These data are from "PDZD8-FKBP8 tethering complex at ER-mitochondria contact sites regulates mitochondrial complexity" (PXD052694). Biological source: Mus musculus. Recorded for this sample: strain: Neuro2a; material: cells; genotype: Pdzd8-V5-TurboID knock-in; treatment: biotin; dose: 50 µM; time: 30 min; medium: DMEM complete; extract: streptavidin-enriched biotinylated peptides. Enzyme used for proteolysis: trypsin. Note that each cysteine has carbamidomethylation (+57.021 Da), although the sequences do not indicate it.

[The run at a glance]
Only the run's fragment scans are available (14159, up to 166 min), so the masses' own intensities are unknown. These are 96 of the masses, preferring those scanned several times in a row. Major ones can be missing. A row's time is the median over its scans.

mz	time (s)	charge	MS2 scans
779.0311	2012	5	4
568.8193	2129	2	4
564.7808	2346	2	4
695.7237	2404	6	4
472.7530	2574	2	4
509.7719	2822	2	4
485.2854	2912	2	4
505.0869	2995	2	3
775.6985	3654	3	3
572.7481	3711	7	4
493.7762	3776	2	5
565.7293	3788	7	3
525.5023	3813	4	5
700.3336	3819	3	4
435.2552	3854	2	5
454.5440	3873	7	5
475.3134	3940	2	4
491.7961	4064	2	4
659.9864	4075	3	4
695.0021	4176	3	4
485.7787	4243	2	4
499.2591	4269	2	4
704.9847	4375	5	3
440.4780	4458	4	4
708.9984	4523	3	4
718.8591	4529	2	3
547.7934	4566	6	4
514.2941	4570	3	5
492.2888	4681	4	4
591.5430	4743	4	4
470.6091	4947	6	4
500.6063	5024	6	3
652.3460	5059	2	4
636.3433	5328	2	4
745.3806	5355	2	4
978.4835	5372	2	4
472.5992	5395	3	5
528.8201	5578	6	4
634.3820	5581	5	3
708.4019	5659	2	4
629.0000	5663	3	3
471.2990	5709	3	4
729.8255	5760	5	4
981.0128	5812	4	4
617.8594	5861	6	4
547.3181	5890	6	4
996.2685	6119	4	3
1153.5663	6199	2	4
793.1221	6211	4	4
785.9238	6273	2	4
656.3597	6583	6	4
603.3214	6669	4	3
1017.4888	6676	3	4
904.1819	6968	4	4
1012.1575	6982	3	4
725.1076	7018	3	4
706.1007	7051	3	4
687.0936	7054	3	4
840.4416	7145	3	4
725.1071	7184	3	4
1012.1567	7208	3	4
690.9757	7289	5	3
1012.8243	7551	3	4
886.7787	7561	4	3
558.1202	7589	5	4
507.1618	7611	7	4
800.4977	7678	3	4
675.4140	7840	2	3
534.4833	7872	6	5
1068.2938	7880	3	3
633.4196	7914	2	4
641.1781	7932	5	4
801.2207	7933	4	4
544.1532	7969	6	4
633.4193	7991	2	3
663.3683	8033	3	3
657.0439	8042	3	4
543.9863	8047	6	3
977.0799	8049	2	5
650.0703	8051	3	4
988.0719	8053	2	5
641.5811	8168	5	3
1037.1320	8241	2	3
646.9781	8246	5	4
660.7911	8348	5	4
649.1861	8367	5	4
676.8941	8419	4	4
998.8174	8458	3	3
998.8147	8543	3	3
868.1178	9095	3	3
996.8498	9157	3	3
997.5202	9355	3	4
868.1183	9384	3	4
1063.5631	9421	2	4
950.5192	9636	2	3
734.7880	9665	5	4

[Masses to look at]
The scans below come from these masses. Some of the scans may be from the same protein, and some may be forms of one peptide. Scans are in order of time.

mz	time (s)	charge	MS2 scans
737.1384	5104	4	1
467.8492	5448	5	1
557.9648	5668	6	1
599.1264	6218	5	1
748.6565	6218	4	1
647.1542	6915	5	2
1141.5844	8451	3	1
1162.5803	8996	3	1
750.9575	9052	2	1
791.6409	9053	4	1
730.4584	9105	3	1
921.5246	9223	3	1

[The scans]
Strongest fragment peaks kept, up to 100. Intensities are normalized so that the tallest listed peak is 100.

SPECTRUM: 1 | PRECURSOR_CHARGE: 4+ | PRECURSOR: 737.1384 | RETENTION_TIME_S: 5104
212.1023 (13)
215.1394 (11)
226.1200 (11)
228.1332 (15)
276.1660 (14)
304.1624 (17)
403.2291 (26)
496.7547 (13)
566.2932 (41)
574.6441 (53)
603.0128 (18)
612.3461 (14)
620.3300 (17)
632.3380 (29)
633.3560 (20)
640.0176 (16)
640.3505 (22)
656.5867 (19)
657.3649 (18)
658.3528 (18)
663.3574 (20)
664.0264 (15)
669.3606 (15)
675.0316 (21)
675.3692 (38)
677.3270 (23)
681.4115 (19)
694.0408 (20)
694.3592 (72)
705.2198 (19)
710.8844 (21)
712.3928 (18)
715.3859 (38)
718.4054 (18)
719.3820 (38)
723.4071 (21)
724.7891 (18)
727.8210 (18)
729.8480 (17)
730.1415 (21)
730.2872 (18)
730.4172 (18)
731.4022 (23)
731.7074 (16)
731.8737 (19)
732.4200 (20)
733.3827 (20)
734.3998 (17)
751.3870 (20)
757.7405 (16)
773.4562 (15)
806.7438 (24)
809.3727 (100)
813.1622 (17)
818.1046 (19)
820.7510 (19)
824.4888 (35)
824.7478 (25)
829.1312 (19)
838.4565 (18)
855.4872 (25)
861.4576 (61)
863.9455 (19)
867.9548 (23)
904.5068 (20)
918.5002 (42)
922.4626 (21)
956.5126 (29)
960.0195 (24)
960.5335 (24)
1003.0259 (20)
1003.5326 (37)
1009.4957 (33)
Possible identities:
  LAKLLRFQSSHHSTDITSLDQYVER with an M+1 precursor [high]
Protein: Endoplasmin (Hsp90b1, P08113)
Interpreted peaks: 304.1624 [y2]; 403.2291 [y3]; 566.2932 [y4]; 574.6441 [b15(3+)]; 612.3461 [b16(3+)]; 675.0316 [b18(3+)]; 675.3692 [b18(3+) isotope]; 677.3270 [y5-NH3]; 694.3592 [y5]; 809.3727 [y6]; 861.4576 [b15(2+)]; 922.4626 [y7]; 960.0195 [b17-NH3(2+)]; 1003.0259 [b18-H2O(2+)]; 1003.5326 [b18-NH3(2+)]; 1009.4957 [y8]

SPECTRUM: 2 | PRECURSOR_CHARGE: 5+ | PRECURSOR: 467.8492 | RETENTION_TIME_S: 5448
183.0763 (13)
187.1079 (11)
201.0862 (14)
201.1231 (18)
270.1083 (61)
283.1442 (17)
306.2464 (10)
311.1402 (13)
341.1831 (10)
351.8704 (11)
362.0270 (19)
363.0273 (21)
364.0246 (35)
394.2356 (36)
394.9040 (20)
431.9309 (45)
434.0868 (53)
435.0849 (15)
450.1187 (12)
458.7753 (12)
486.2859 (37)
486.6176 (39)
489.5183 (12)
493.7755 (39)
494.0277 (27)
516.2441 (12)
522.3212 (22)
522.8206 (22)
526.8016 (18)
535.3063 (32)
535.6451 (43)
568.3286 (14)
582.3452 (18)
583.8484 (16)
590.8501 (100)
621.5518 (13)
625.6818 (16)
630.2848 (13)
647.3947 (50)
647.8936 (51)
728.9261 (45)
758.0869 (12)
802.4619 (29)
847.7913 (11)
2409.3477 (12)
Possible identities:
  EAYPGDVFYLHSRLLERAAK [high]
Protein: ATP synthase F(1) complex subunit alpha, mitochondrial (Atp5f1a, Q03265)
Interpreted peaks: 183.0763 [b2-H2O]; 201.0862 [b2]; 201.1231 [y2-NH3]; 270.1083 [int. PGD]; 283.1442 [int. FY-CO]; 311.1402 [int. FY]; 394.2356 [y10(3+)]; 431.9309 [y11(3+)]; 486.2859 [y12(3+)]; 486.6176 [y12(3+) isotope]; 516.2441 [int. PGDVF]; 522.3212 [y9(2+)]; 522.8206 [y9(2+) isotope]; 535.3063 [y13(3+)]; 535.6451 [y13(3+) isotope]; 568.3286 [y14(3+)]; 590.8501 [y10(2+)]; 625.6818 [y16(3+)]; 647.3947 [y11(2+)]; 647.8936 [y11(2+) isotope]; 728.9261 [y12(2+)]; 802.4619 [y13(2+)]

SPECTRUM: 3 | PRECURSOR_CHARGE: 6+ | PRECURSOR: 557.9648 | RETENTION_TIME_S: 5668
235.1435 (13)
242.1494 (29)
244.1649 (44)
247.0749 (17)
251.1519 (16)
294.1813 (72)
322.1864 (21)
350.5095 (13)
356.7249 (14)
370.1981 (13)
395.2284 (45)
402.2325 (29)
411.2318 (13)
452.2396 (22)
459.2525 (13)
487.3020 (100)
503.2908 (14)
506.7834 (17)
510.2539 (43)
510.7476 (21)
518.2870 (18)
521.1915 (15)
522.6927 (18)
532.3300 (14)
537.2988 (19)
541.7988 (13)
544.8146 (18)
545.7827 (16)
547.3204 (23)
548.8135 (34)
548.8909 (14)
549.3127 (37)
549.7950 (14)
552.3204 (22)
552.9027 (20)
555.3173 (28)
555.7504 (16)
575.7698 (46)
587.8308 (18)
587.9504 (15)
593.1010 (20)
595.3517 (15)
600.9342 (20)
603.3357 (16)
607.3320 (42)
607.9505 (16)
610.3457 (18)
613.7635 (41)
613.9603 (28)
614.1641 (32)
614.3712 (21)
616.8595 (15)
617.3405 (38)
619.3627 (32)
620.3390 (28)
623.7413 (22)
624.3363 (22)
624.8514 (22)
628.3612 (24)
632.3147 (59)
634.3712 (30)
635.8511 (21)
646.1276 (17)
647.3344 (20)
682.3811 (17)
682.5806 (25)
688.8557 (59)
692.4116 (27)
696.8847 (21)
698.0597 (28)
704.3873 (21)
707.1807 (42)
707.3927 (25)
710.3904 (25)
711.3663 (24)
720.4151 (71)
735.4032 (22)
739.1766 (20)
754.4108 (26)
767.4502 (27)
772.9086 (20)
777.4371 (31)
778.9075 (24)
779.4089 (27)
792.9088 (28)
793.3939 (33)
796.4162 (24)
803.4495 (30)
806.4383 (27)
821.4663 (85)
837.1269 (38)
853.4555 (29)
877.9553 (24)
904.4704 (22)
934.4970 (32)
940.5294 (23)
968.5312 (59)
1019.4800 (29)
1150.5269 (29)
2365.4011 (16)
Possible identities:
  LGLGTAYIHGIKHATGNYVIIMDADLSHHPK [high]
Protein: Dolichol-phosphate mannosyltransferase subunit 1 (Dpm1, O70152)
Interpreted peaks: 244.1649 [y2]; 510.2539 [y9(2+)]; 518.2870 [y4]; 548.8135 [b11(2+)]; 549.3127 [b11(2+) isotope]; 575.7698 [y10(2+)]; 632.3147 [y11(2+)]; 688.8557 [y12(2+)]; 904.4704 [y8]; 934.4970 [b18(2+)]; 1019.4800 [y9]; 1150.5269 [y10]

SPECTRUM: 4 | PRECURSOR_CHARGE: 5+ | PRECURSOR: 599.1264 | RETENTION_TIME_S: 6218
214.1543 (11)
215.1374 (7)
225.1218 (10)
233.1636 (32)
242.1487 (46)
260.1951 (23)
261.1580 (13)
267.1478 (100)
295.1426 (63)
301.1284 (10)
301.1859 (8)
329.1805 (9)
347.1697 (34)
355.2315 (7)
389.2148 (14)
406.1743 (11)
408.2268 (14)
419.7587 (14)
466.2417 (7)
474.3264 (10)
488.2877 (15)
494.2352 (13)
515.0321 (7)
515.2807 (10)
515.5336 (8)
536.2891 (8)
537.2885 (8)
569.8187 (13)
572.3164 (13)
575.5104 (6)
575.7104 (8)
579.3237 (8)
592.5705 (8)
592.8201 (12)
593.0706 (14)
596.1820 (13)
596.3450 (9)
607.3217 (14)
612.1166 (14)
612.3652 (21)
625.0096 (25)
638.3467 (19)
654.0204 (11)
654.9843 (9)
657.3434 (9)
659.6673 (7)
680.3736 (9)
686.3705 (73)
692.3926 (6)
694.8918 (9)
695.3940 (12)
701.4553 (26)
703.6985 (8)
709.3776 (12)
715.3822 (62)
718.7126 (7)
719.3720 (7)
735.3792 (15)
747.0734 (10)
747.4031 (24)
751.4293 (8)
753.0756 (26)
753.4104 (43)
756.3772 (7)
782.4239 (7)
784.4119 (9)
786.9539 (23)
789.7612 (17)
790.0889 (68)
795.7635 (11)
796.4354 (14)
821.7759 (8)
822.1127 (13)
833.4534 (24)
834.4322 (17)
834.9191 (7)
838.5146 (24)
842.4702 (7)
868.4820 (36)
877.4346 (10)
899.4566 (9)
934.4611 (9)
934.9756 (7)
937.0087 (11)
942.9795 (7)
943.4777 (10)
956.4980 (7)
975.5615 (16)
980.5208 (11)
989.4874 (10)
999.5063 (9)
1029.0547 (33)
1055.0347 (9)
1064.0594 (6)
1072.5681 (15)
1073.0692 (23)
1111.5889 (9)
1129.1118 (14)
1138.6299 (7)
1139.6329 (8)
Possible identities:
  AQFFLQLSPSHYALLHYHHGAVTLLK [very high]
Protein: ER membrane protein complex subunit 1 (Emc1, Q8C7X2)
Interpreted peaks: 214.1543 [int. LQ-CO]; 215.1374 [int. TL]; 233.1636 [int. FL-CO]; 242.1487 [int. LQ]; 260.1951 [y2]; 261.1580 [int. FL]; 267.1478 [int. FF-CO]; 295.1426 [int. FF]; 301.1284 [int. HY]; 329.1805 [int. QLS]; 347.1697 [b3]; 355.2315 [int. LQL]; 389.2148 [int. FLQ]; 408.2268 [int. FFL]; 419.7587 [y8(2+)]; 466.2417 [a4]; 474.3264 [y4]; 488.2877 [y9(2+)]; 494.2352 [b4]; 569.8187 [y10(2+)]; 579.3237 [y15(3+)]; 607.3217 [b5]; 625.0096 [y16(3+)]; 638.3467 [y11(2+)]; 654.0204 [y17(3+)]; 686.3705 [y18(3+)]; 694.8918 [y12(2+)]; 695.3940 [y12(2+) isotope]; 701.4553 [y7]; 715.3822 [y19(3+)]; 735.3792 [b6]; 751.4293 [y13(2+)]; 753.0756 [y20(3+)]; 753.4104 [y20(3+) isotope]; 786.9539 [y14(2+)]; 795.7635 [y21(3+)]; 833.4534 [y22(3+)]; 838.5146 [y8]; 868.4820 [y15(2+)]; 937.0087 [y16(2+)]; 975.5615 [y9]; 980.5208 [y17(2+)]; 1029.0547 [y18(2+)]; 1064.0594 [y19-NH3(2+)]; 1072.5681 [y19(2+)]; 1073.0692 [y19(2+) isotope]; 1129.1118 [y20(2+)]; 1138.6299 [y10]; 1139.6329 [y10 isotope]

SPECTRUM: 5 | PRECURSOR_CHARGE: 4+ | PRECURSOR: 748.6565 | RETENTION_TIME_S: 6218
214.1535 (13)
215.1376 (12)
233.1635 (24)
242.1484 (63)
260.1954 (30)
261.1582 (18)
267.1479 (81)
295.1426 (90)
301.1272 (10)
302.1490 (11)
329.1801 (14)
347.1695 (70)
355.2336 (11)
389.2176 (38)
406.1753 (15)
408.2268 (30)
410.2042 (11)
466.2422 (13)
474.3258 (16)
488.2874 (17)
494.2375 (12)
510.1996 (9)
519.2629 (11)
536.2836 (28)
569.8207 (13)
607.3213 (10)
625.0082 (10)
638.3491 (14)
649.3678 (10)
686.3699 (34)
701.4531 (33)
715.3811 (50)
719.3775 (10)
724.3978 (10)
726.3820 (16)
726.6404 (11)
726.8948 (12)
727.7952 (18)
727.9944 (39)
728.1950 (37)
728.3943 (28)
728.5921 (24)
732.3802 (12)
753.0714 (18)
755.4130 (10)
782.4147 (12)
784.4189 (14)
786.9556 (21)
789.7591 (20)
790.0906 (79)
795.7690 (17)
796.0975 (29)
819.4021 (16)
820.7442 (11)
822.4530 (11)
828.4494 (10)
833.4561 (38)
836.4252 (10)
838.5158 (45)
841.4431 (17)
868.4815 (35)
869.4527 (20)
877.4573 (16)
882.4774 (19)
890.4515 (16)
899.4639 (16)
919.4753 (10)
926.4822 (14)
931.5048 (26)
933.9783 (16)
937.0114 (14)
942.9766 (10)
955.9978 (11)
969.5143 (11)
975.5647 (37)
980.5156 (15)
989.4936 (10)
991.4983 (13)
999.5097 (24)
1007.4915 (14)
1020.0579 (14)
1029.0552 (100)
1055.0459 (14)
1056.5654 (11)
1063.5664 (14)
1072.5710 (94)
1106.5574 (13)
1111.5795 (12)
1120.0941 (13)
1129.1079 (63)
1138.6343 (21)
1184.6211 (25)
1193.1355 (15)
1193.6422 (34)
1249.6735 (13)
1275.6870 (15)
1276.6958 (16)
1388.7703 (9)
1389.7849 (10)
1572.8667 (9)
Same neutral mass as scan 4, in a different charge state and at about the same time. Recurring here: that scan's y18(2+), y18(3+), y19(2+), y19(3+), y20(2+), y20(3+), y21(3+) and y22(3+).
Possible identities:
  AQFFLQLSPSHYALLHYHHGAVTLLK [very high]
Protein: ER membrane protein complex subunit 1 (Emc1, Q8C7X2)
Interpreted peaks: 214.1535 [int. LQ-CO]; 215.1376 [int. TL]; 233.1635 [int. FL-CO]; 242.1484 [int. LQ]; 260.1954 [y2]; 261.1582 [int. FL]; 267.1479 [int. FF-CO]; 295.1426 [int. FF]; 301.1272 [int. HY]; 329.1801 [int. QLS]; 347.1695 [b3]; 355.2336 [int. LQL]; 389.2176 [int. FLQ]; 408.2268 [int. FFL]; 466.2422 [a4]; 474.3258 [y4]; 488.2874 [y9(2+)]; 494.2375 [b4]; 536.2836 [int. QFFL]; 569.8207 [y10(2+)]; 607.3213 [b5]; 625.0082 [y16(3+)]; 638.3491 [y11(2+)]; 686.3699 [y18(3+)]; 701.4531 [y7]; 715.3811 [y19(3+)]; 753.0714 [y20(3+)]; 786.9556 [y14(2+)]; 795.7690 [y21(3+)]; 796.0975 [y21(3+) isotope]; 833.4561 [y22(3+)]; 838.5158 [y8]; 868.4815 [y15(2+)]; 882.4774 [y23(3+)]; 931.5048 [y24(3+)]; 937.0114 [y16(2+)]; 975.5647 [y9]; 980.5156 [y17(2+)]; 1020.0579 [y18-H2O(2+)]; 1029.0552 [y18(2+)]; 1063.5664 [y19-H2O(2+)]; 1072.5710 [y19(2+)]; 1120.0941 [y20-H2O(2+)]; 1129.1079 [y20(2+)]; 1138.6343 [y10]; 1184.6211 [y21-NH3(2+)]; 1193.1355 [y21(2+)]; 1193.6422 [y21(2+) isotope]; 1249.6735 [y22(2+)]; 1275.6870 [y11]; 1276.6958 [y11 isotope]; 1388.7703 [y12]; 1389.7849 [y12 isotope]

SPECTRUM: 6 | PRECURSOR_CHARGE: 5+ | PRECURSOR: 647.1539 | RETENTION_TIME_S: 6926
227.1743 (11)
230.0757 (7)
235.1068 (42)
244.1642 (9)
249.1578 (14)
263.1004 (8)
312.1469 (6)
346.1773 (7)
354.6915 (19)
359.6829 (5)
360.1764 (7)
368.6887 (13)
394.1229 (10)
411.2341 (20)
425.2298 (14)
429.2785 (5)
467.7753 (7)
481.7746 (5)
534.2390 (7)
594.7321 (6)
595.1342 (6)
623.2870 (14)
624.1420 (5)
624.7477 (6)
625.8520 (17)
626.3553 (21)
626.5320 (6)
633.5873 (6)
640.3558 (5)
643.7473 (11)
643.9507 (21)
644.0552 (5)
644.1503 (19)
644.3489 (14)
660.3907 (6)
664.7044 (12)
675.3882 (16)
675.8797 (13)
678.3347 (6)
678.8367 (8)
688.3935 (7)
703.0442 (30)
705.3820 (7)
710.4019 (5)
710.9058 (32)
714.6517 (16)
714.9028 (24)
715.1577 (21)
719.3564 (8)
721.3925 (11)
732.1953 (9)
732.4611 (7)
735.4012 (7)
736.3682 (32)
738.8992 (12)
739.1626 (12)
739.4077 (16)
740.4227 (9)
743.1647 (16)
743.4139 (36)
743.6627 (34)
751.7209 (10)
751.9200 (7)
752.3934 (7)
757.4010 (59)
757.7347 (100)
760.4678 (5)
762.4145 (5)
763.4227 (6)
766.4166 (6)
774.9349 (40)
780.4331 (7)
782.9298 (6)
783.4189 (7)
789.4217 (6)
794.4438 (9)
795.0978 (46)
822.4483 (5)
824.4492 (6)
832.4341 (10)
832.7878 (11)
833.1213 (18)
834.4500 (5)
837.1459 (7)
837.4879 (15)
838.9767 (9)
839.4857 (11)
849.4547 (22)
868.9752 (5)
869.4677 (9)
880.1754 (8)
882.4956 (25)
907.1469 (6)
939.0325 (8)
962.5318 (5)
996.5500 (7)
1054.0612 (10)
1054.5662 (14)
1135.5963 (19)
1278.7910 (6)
Possible identities:
  DNGKHALIIYDDLSKQAVAYRQMSLLLR [very high]
Protein: ATP synthase F(1) complex subunit alpha, mitochondrial (Atp5f1a, Q03265)
Interpreted peaks: 230.0757 [b2]; 312.1469 [b6(2+)]; 359.6829 [b7-H2O(2+)]; 360.1764 [b7-NH3(2+)]; 368.6887 [b7(2+)]; 394.1229 [int. YDD]; 425.2298 [b8(2+)]; 481.7746 [b9(2+)]; 534.2390 [b5-H2O]; 623.2870 [b6]; 624.1420 [y27(5+)]; 625.8520 [y10(2+)]; 626.3553 [y16(3+)]; 643.7473 [prec-NH3(5+)]; 643.9507 [prec-NH3(5+) isotope]; 644.1503 [prec-NH3(5+) 2nd isotope]; 644.3489 [prec-NH3(5+) 3rd isotope]; 664.7044 [y17(3+)]; 675.3882 [y11(2+)]; 678.3347 [b12(2+)]; 678.8367 [b12(2+) isotope]; 703.0442 [y18(3+)]; 710.9058 [y12(2+)]; 736.3682 [b7]; 757.4010 [y19(3+)]; 757.7347 [y19(3+) isotope]; 766.4166 [y13-NH3(2+)]; 774.9349 [y13(2+)]; 795.0978 [y20(3+)]; 832.4341 [b8-NH3]; 832.7878 [y21(3+)]; 833.1213 [y21(3+) isotope]; 838.9767 [y14(2+)]; 839.4857 [y14(2+) isotope]; 849.4547 [b8]; 882.4956 [y15(2+)]; 939.0325 [y16(2+)]; 962.5318 [b9]; 996.5500 [y17(2+)]; 1054.0612 [y18(2+)]; 1054.5662 [y18(2+) isotope]; 1135.5963 [y19(2+)]

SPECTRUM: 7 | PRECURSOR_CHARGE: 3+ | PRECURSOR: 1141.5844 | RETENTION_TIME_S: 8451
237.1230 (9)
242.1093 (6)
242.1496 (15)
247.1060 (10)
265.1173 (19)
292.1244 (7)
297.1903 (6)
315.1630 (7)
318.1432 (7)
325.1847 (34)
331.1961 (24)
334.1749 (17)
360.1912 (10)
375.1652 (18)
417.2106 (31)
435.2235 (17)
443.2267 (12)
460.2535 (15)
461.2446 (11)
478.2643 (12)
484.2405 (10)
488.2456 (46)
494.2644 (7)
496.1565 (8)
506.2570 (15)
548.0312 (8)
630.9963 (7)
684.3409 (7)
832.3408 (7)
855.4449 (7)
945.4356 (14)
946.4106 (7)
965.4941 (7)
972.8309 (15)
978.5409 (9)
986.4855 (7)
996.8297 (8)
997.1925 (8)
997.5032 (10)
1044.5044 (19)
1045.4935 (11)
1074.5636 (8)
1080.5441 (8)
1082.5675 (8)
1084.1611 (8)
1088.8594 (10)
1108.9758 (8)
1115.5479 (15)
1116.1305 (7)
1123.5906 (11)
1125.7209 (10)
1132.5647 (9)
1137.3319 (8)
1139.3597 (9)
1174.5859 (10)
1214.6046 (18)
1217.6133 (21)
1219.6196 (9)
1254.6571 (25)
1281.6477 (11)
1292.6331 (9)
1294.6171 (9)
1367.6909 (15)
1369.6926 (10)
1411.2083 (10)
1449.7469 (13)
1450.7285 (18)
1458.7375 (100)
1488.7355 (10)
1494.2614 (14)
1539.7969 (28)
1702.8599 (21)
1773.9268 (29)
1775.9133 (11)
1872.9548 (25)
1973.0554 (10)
Possible identities:
  GIYTAPSGLESTCLVVAYGLDIYQTRVYPSK with an M+1 precursor [high]
Protein: ER membrane protein complex subunit 1 (Emc1, Q8C7X2)
Interpreted peaks: 331.1961 [y3]; 334.1749 [b3]; 360.1912 [int. VYP]; 375.1652 [int. TCL]; 417.2106 [b4-H2O]; 435.2235 [b4]; 478.2643 [a5]; 484.2405 [int. PSGLE]; 488.2456 [b5-H2O]; 494.2644 [y4]; 506.2570 [b5]; 978.5409 [y8]; 1123.5906 [y9-H2O]; 1281.6477 [y22(2+)]; 1369.6926 [y11]; 1449.7469 [y26-H2O(2+)]; 1458.7375 [y26(2+)]; 1494.2614 [y27(2+)]; 1539.7969 [y13]; 1702.8599 [y14]; 1773.9268 [y15]; 1872.9548 [y16]

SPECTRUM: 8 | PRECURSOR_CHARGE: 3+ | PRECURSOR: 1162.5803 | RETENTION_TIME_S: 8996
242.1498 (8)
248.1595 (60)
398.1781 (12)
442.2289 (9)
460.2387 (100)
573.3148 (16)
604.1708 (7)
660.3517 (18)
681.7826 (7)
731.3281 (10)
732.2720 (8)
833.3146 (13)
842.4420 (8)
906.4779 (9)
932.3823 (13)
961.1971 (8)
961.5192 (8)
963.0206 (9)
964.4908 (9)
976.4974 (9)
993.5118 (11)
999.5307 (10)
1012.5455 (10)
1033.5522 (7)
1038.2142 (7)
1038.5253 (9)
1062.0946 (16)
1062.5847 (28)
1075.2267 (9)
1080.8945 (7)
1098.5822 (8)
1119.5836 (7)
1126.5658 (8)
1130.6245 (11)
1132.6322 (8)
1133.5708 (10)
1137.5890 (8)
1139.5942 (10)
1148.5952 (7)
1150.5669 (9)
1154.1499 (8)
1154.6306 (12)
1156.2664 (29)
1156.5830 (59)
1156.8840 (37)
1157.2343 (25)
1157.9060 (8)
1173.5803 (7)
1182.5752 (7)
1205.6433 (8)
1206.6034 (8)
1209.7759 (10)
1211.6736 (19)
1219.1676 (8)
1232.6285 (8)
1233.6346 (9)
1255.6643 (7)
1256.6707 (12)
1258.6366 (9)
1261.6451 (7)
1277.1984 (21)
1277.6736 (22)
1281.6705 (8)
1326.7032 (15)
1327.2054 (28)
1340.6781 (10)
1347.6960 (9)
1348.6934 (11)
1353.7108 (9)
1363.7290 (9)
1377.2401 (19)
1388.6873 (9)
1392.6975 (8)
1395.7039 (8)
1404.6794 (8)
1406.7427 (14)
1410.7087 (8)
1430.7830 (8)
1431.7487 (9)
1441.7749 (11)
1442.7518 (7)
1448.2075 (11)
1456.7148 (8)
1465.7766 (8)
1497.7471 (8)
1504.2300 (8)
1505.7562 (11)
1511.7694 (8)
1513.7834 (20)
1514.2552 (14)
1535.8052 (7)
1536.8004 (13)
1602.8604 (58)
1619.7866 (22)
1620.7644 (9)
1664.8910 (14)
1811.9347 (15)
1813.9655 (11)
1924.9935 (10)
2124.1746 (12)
Possible identities:
  EDEDDKTVMDLAVVLFETATLRSGYLLPDTK with an M+1 precursor [very high]
Protein: Endoplasmin (Hsp90b1, P08113)
Interpreted peaks: 248.1595 [y2]; 442.2289 [y4-H2O]; 460.2387 [y4]; 573.3148 [y5]; 604.1708 [b5]; 681.7826 [b12(2+)]; 731.3281 [b13(2+)]; 732.2720 [b6]; 833.3146 [b7]; 906.4779 [y8]; 932.3823 [b8]; 963.0206 [y17(2+)]; 976.4974 [y9-NH3]; 993.5118 [y9]; 1012.5455 [y18(2+)]; 1062.0946 [y19(2+)]; 1080.8945 [y29(3+)]; 1154.1499 [y21(2+)]; 1156.2664 [prec-H2O(3+)]; 1156.5830 [prec-NH3(3+)]; 1211.6736 [y22(2+)]; 1277.1984 [y23(2+)]; 1326.7032 [y24(2+)]; 1327.2054 [y24(2+) isotope]; 1377.2401 [y25(2+)]; 1448.2075 [b26-NH3(2+)]; 1456.7148 [b26(2+)]; 1504.2300 [b27-H2O(2+)]; 1664.8910 [y15]; 1811.9347 [y16]

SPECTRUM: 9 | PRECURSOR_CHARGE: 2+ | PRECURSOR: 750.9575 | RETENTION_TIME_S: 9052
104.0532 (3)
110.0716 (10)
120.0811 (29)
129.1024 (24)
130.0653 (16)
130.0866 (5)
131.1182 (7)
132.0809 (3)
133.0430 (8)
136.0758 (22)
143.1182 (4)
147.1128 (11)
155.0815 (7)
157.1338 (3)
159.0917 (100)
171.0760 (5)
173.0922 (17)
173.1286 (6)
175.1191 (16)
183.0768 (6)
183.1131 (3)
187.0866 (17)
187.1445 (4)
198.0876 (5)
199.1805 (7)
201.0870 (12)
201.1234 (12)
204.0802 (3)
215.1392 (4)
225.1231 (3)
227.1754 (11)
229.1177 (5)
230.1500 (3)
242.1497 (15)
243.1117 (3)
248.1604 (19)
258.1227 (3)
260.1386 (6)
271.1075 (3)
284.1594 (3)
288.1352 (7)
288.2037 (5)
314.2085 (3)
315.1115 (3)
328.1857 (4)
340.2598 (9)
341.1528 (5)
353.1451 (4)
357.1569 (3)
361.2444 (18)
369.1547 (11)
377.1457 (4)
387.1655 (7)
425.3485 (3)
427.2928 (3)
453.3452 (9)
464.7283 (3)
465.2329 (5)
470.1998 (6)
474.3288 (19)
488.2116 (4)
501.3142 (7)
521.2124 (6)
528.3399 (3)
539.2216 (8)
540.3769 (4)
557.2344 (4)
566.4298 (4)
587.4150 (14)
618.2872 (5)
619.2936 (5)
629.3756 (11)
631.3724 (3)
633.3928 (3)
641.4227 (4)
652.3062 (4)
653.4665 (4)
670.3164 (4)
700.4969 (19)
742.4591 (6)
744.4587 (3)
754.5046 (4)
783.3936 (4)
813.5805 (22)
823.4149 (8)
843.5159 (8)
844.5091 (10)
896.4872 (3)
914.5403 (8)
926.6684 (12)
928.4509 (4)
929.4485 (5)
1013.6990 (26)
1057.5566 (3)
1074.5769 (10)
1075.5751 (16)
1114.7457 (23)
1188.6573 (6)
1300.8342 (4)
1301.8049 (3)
Possible identities:
  EAWTSLLLLLLTK [very high]
Protein: Brefeldin A-inhibited guanine nucleotide-exchange protein 2 (Arfgef2, A2A5R2)
Interpreted peaks: 129.1024 [y1-H2O]; 130.0866 [y1-NH3]; 147.1128 [y1]; 159.0917 [W immonium]; 173.0922 [a2]; 173.1286 [int. SL-CO]; 183.0768 [b2-H2O]; 183.1131 [int. SL-H2O]; 187.1445 [int. LT-CO]; 199.1805 [int. LL-CO]; 201.0870 [b2]; 201.1234 [int. SL]; 215.1392 [int. LT]; 227.1754 [int. LL]; 230.1500 [y2-H2O]; 248.1604 [y2]; 258.1227 [int. AW]; 260.1386 [int. WT-CO]; 288.1352 [int. WT]; 314.2085 [int. SLL]; 340.2598 [int. LLL]; 361.2444 [y3]; 369.1547 [b3-H2O]; 387.1655 [b3]; 427.2928 [int. SLLL]; 453.3452 [int. LLLL]; 470.1998 [b4-H2O]; 474.3288 [y4]; 488.2116 [b4]; 557.2344 [b5-H2O]; 587.4150 [y5]; 670.3164 [b6-H2O]; 700.4969 [y6]; 813.5805 [y7]; 896.4872 [b8-H2O]; 926.6684 [y8]; 1013.6990 [y9]; 1114.7457 [y10]; 1300.8342 [y11]
Likely co-fragmented peptide: IQFNDLQSLLCATLQNVLR, charge 3, m/z 749.41; its peaks: 175.1191 [y1]; 242.1497 [b2]; 288.2037 [y2]; 501.3142 [y4]; 618.2872 [b5]; 629.3756 [y5]; 742.4591 [y6]; 914.5403 [y8]; 1074.5769 [y9]

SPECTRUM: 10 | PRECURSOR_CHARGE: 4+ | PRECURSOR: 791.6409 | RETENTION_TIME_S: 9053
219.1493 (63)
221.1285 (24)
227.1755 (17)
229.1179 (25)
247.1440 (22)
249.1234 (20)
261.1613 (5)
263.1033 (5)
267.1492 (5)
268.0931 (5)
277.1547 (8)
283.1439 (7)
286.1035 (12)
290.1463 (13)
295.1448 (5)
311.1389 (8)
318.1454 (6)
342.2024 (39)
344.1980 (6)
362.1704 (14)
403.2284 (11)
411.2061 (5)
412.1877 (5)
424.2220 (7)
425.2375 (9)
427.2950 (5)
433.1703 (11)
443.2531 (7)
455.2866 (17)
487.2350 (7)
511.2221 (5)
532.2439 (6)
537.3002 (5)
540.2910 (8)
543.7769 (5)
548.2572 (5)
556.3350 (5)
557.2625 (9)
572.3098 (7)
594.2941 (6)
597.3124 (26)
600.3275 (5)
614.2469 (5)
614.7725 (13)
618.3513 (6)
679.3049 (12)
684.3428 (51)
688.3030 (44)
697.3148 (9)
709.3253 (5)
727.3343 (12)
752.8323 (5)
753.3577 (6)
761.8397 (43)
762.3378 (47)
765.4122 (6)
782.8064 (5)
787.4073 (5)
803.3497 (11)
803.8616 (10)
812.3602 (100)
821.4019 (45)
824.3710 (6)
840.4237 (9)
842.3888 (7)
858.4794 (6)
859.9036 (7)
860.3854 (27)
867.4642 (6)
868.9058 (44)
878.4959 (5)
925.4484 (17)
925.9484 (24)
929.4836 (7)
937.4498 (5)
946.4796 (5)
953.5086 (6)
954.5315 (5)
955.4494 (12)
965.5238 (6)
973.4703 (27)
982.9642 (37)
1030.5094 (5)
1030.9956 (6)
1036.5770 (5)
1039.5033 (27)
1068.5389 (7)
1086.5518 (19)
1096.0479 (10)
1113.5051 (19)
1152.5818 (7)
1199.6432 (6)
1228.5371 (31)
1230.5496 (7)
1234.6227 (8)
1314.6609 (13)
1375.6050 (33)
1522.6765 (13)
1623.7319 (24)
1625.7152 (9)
Possible identities:
  FVDSTFYLLLDLITFFDEYHSGHIDR [very high]
Protein: Nuclear pore complex protein Nup93 (Nup93, Q8BJ71)
Interpreted peaks: 219.1493 [a2]; 221.1285 [int. TF-CO]; 227.1755 [int. LL]; 229.1179 [int. LD]; 247.1440 [b2]; 249.1234 [int. TF]; 263.1033 [int. FD]; 267.1492 [int. FF-CO]; 277.1547 [int. YL]; 283.1439 [int. FY-CO]; 290.1463 [y2]; 295.1448 [int. FF]; 311.1389 [int. FY]; 342.2024 [int. LLD]; 362.1704 [b3]; 403.2284 [y3]; 411.2061 [y7(2+)]; 412.1877 [int. TFY]; 424.2220 [int. FYL]; 443.2531 [int. DLIT]; 455.2866 [int. LLLD]; 511.2221 [int. TFFD]; 532.2439 [b5-H2O]; 540.2910 [y4]; 548.2572 [y9-H2O(2+)]; 557.2625 [y9(2+)]; 597.3124 [y5]; 614.7725 [y10(2+)]; 679.3049 [b6-H2O]; 684.3428 [y6]; 688.3030 [y11(2+)]; 697.3148 [b6]; 752.8323 [y12-H2O(2+)]; 761.8397 [y12(2+)]; 762.3378 [y12(2+) isotope]; 803.3497 [y13-H2O(2+)]; 803.8616 [y13-NH3(2+)]; 812.3602 [y13(2+)]; 821.4019 [y7]; 859.9036 [y14-H2O(2+)]; 860.3854 [b7]; 868.9058 [y14(2+)]; 925.4484 [y15(2+)]; 925.9484 [y15(2+) isotope]; 955.4494 [b8-H2O]; 973.4703 [b8]; 982.9642 [y16(2+)]; 1030.5094 [y17-H2O(2+)]; 1030.9956 [y17-NH3(2+)]; 1039.5033 [y17(2+)]; 1068.5389 [b9-H2O]; 1086.5518 [b9]; 1096.0479 [y18(2+)]; 1113.5051 [y9]; 1152.5818 [y19(2+)]; 1199.6432 [b10]; 1228.5371 [y10]; 1314.6609 [b11]; 1375.6050 [y11]; 1522.6765 [y12]; 1623.7319 [y13]

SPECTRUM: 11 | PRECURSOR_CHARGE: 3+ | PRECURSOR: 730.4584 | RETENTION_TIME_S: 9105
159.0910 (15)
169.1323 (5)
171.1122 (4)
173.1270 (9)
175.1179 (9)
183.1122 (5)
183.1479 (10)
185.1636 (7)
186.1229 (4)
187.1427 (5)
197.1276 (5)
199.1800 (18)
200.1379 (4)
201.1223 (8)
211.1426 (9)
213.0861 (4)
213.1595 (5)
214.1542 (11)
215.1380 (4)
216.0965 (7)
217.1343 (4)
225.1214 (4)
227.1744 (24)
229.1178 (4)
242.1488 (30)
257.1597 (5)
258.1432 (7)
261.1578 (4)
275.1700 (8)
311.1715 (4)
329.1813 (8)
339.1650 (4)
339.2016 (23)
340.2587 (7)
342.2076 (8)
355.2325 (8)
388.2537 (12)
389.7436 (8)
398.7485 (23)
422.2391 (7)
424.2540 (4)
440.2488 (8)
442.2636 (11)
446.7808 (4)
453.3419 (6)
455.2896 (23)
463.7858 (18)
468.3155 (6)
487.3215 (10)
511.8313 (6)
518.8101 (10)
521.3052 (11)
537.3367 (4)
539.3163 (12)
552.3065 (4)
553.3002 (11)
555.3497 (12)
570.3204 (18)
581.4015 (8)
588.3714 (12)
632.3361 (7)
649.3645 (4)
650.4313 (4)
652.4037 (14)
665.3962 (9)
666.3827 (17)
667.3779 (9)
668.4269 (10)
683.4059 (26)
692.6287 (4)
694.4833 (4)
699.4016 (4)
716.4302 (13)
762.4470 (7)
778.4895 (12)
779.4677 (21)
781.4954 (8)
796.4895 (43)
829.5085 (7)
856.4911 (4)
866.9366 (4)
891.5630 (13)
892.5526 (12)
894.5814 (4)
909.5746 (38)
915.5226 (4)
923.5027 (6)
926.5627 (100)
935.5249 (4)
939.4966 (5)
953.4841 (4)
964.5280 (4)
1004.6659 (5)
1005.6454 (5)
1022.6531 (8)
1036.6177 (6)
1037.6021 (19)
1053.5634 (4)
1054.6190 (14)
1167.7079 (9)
Possible identities:
  QISQIILLLLQPLQTVIQK [high]
Protein: Glomulin (Glmn, Q8BZM1)
Interpreted peaks: 173.1270 [int. IS-CO]; 183.1122 [int. IS-H2O]; 183.1479 [int. PL-CO]; 185.1636 [int. VI-CO]; 199.1800 [int. II-CO]; 201.1223 [int. IS]; 211.1426 [int. PL]; 213.1595 [int. VI]; 214.1542 [a2]; 216.0965 [int. SQ]; 225.1214 [b2-NH3]; 227.1744 [int. II]; 242.1488 [b2]; 257.1597 [y2-H2O]; 258.1432 [y2-NH3]; 275.1700 [y2]; 311.1715 [b3-H2O]; 329.1813 [b3]; 339.2016 [int. LQP]; 340.2587 [int. IIL]; 355.2325 [int. QII]; 388.2537 [y3]; 440.2488 [int. PLQT]; 442.2636 [int. ISQI]; 453.3419 [int. IILL]; 463.7858 [y8(2+)]; 468.3155 [int. QIIL]; 487.3215 [y4]; 518.8101 [y9-H2O(2+)]; 539.3163 [int. PLQTV]; 552.3065 [b5-H2O]; 553.3002 [b5-NH3]; 570.3204 [b5]; 588.3714 [y5]; 652.4037 [int. PLQTVI]; 665.3962 [b6-H2O]; 666.3827 [b6-NH3]; 683.4059 [b6]; 699.4016 [y6-NH3]; 716.4302 [y6]; 779.4677 [b7-NH3]; 796.4895 [b7]; 829.5085 [y7]; 891.5630 [b8-H2O]; 892.5526 [b8-NH3]; 909.5746 [b8]; 926.5627 [y8]; 1022.6531 [b9]; 1036.6177 [y9-H2O]; 1037.6021 [y9-NH3]; 1054.6190 [y9]; 1167.7079 [y10]

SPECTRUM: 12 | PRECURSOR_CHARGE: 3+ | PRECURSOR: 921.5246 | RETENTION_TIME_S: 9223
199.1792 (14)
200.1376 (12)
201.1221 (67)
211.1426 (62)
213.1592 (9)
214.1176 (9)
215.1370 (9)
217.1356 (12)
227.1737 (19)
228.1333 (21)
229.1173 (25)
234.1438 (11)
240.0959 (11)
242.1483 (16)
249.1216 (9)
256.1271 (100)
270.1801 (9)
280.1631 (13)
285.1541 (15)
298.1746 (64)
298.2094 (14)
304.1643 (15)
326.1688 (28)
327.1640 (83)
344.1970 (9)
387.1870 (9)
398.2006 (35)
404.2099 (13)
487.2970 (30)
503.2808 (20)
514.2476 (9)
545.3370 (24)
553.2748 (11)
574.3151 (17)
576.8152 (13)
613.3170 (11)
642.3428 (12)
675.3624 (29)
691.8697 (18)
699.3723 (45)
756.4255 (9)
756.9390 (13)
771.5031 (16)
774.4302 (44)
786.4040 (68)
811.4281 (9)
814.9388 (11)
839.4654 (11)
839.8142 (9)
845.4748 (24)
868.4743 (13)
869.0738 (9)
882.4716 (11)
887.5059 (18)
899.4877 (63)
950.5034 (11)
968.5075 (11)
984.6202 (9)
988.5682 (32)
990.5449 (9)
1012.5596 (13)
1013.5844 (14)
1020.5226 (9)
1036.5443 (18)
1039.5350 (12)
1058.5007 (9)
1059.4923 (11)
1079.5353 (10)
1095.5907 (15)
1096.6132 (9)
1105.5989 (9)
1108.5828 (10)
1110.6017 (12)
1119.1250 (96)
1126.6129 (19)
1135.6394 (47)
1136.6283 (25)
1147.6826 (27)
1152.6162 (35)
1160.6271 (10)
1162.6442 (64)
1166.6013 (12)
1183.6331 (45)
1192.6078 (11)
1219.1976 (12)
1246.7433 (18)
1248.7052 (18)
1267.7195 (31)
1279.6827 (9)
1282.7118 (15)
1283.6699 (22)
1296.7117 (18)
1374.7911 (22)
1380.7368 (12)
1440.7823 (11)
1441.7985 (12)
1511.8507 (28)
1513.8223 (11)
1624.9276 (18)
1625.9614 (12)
Possible identities:
  DLPLSPDTTVVLHQVYNVLLGLLSR [very high]
Protein: Ubiquitin carboxyl-terminal hydrolase 34 (Usp34, Q6ZQ93)
Interpreted peaks: 201.1221 [a2]; 229.1173 [b2]; 298.1746 [a3]; 326.1688 [b3]; 514.2476 [int. PDTTV]; 545.3370 [y5]; 613.3170 [int. PDTTVV]; 756.4255 [y13(2+)]; 771.5031 [y7]; 845.4748 [y23(3+)]; 984.6202 [y9]; 1039.5350 [b10]; 1110.6017 [y20-NH3(2+)]; 1119.1250 [y20(2+)]; 1147.6826 [y10]; 1162.6442 [y21(2+)]; 1219.1976 [y22(2+)]; 1246.7433 [y11]; 1267.7195 [y23(2+)]; 1374.7911 [y12]; 1511.8507 [y13]; 1624.9276 [y14]

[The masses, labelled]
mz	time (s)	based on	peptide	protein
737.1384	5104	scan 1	LAKLLRFQSSHHSTDITSLDQYVER with an M+1 precursor	Hsp90b1
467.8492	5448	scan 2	EAYPGDVFYLHSRLLERAAK	Atp5f1a
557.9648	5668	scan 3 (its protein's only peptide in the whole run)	LGLGTAYIHGIKHATGNYVIIMDADLSHHPK	Dpm1 (rests on one peptide)
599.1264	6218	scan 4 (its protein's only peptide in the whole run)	AQFFLQLSPSHYALLHYHHGAVTLLK	Emc1 (rests on one peptide)
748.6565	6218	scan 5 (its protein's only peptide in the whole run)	AQFFLQLSPSHYALLHYHHGAVTLLK	Emc1 (rests on one peptide)
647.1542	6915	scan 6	DNGKHALIIYDDLSKQAVAYRQMSLLLR	Atp5f1a
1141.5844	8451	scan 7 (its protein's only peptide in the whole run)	GIYTAPSGLESTCLVVAYGLDIYQTRVYPSK with an M+1 precursor	Emc1 (rests on one peptide)
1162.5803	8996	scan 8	EDEDDKTVMDLAVVLFETATLRSGYLLPDTK with an M+1 precursor	Hsp90b1
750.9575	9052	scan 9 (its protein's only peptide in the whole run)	EAWTSLLLLLLTK	Arfgef2 (rests on one peptide)
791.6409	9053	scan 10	FVDSTFYLLLDLITFFDEYHSGHIDR	Nup93
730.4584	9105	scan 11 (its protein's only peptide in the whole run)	QISQIILLLLQPLQTVIQK	Glmn (rests on one peptide)
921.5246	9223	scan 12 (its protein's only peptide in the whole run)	DLPLSPDTTVVLHQVYNVLLGLLSR	Usp34 (rests on one peptide)

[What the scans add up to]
- Scans 1 and 8: 2 peptides of Endoplasmin (Hsp90b1, P08113). These scans cover residues 506-530 and 703-733 of its 802 residues.
- Scans 2 and 6: 2 peptides of ATP synthase F(1) complex subunit alpha, mitochondrial (Atp5f1a, Q03265). These scans cover residues 302-329 and 335-354 of its 553 residues.
- Scans 4, 5 and 7: 2 peptides of ER membrane protein complex subunit 1 (Emc1, Q8C7X2). These scans cover residues 290-315 and 925-955 of its 997 residues.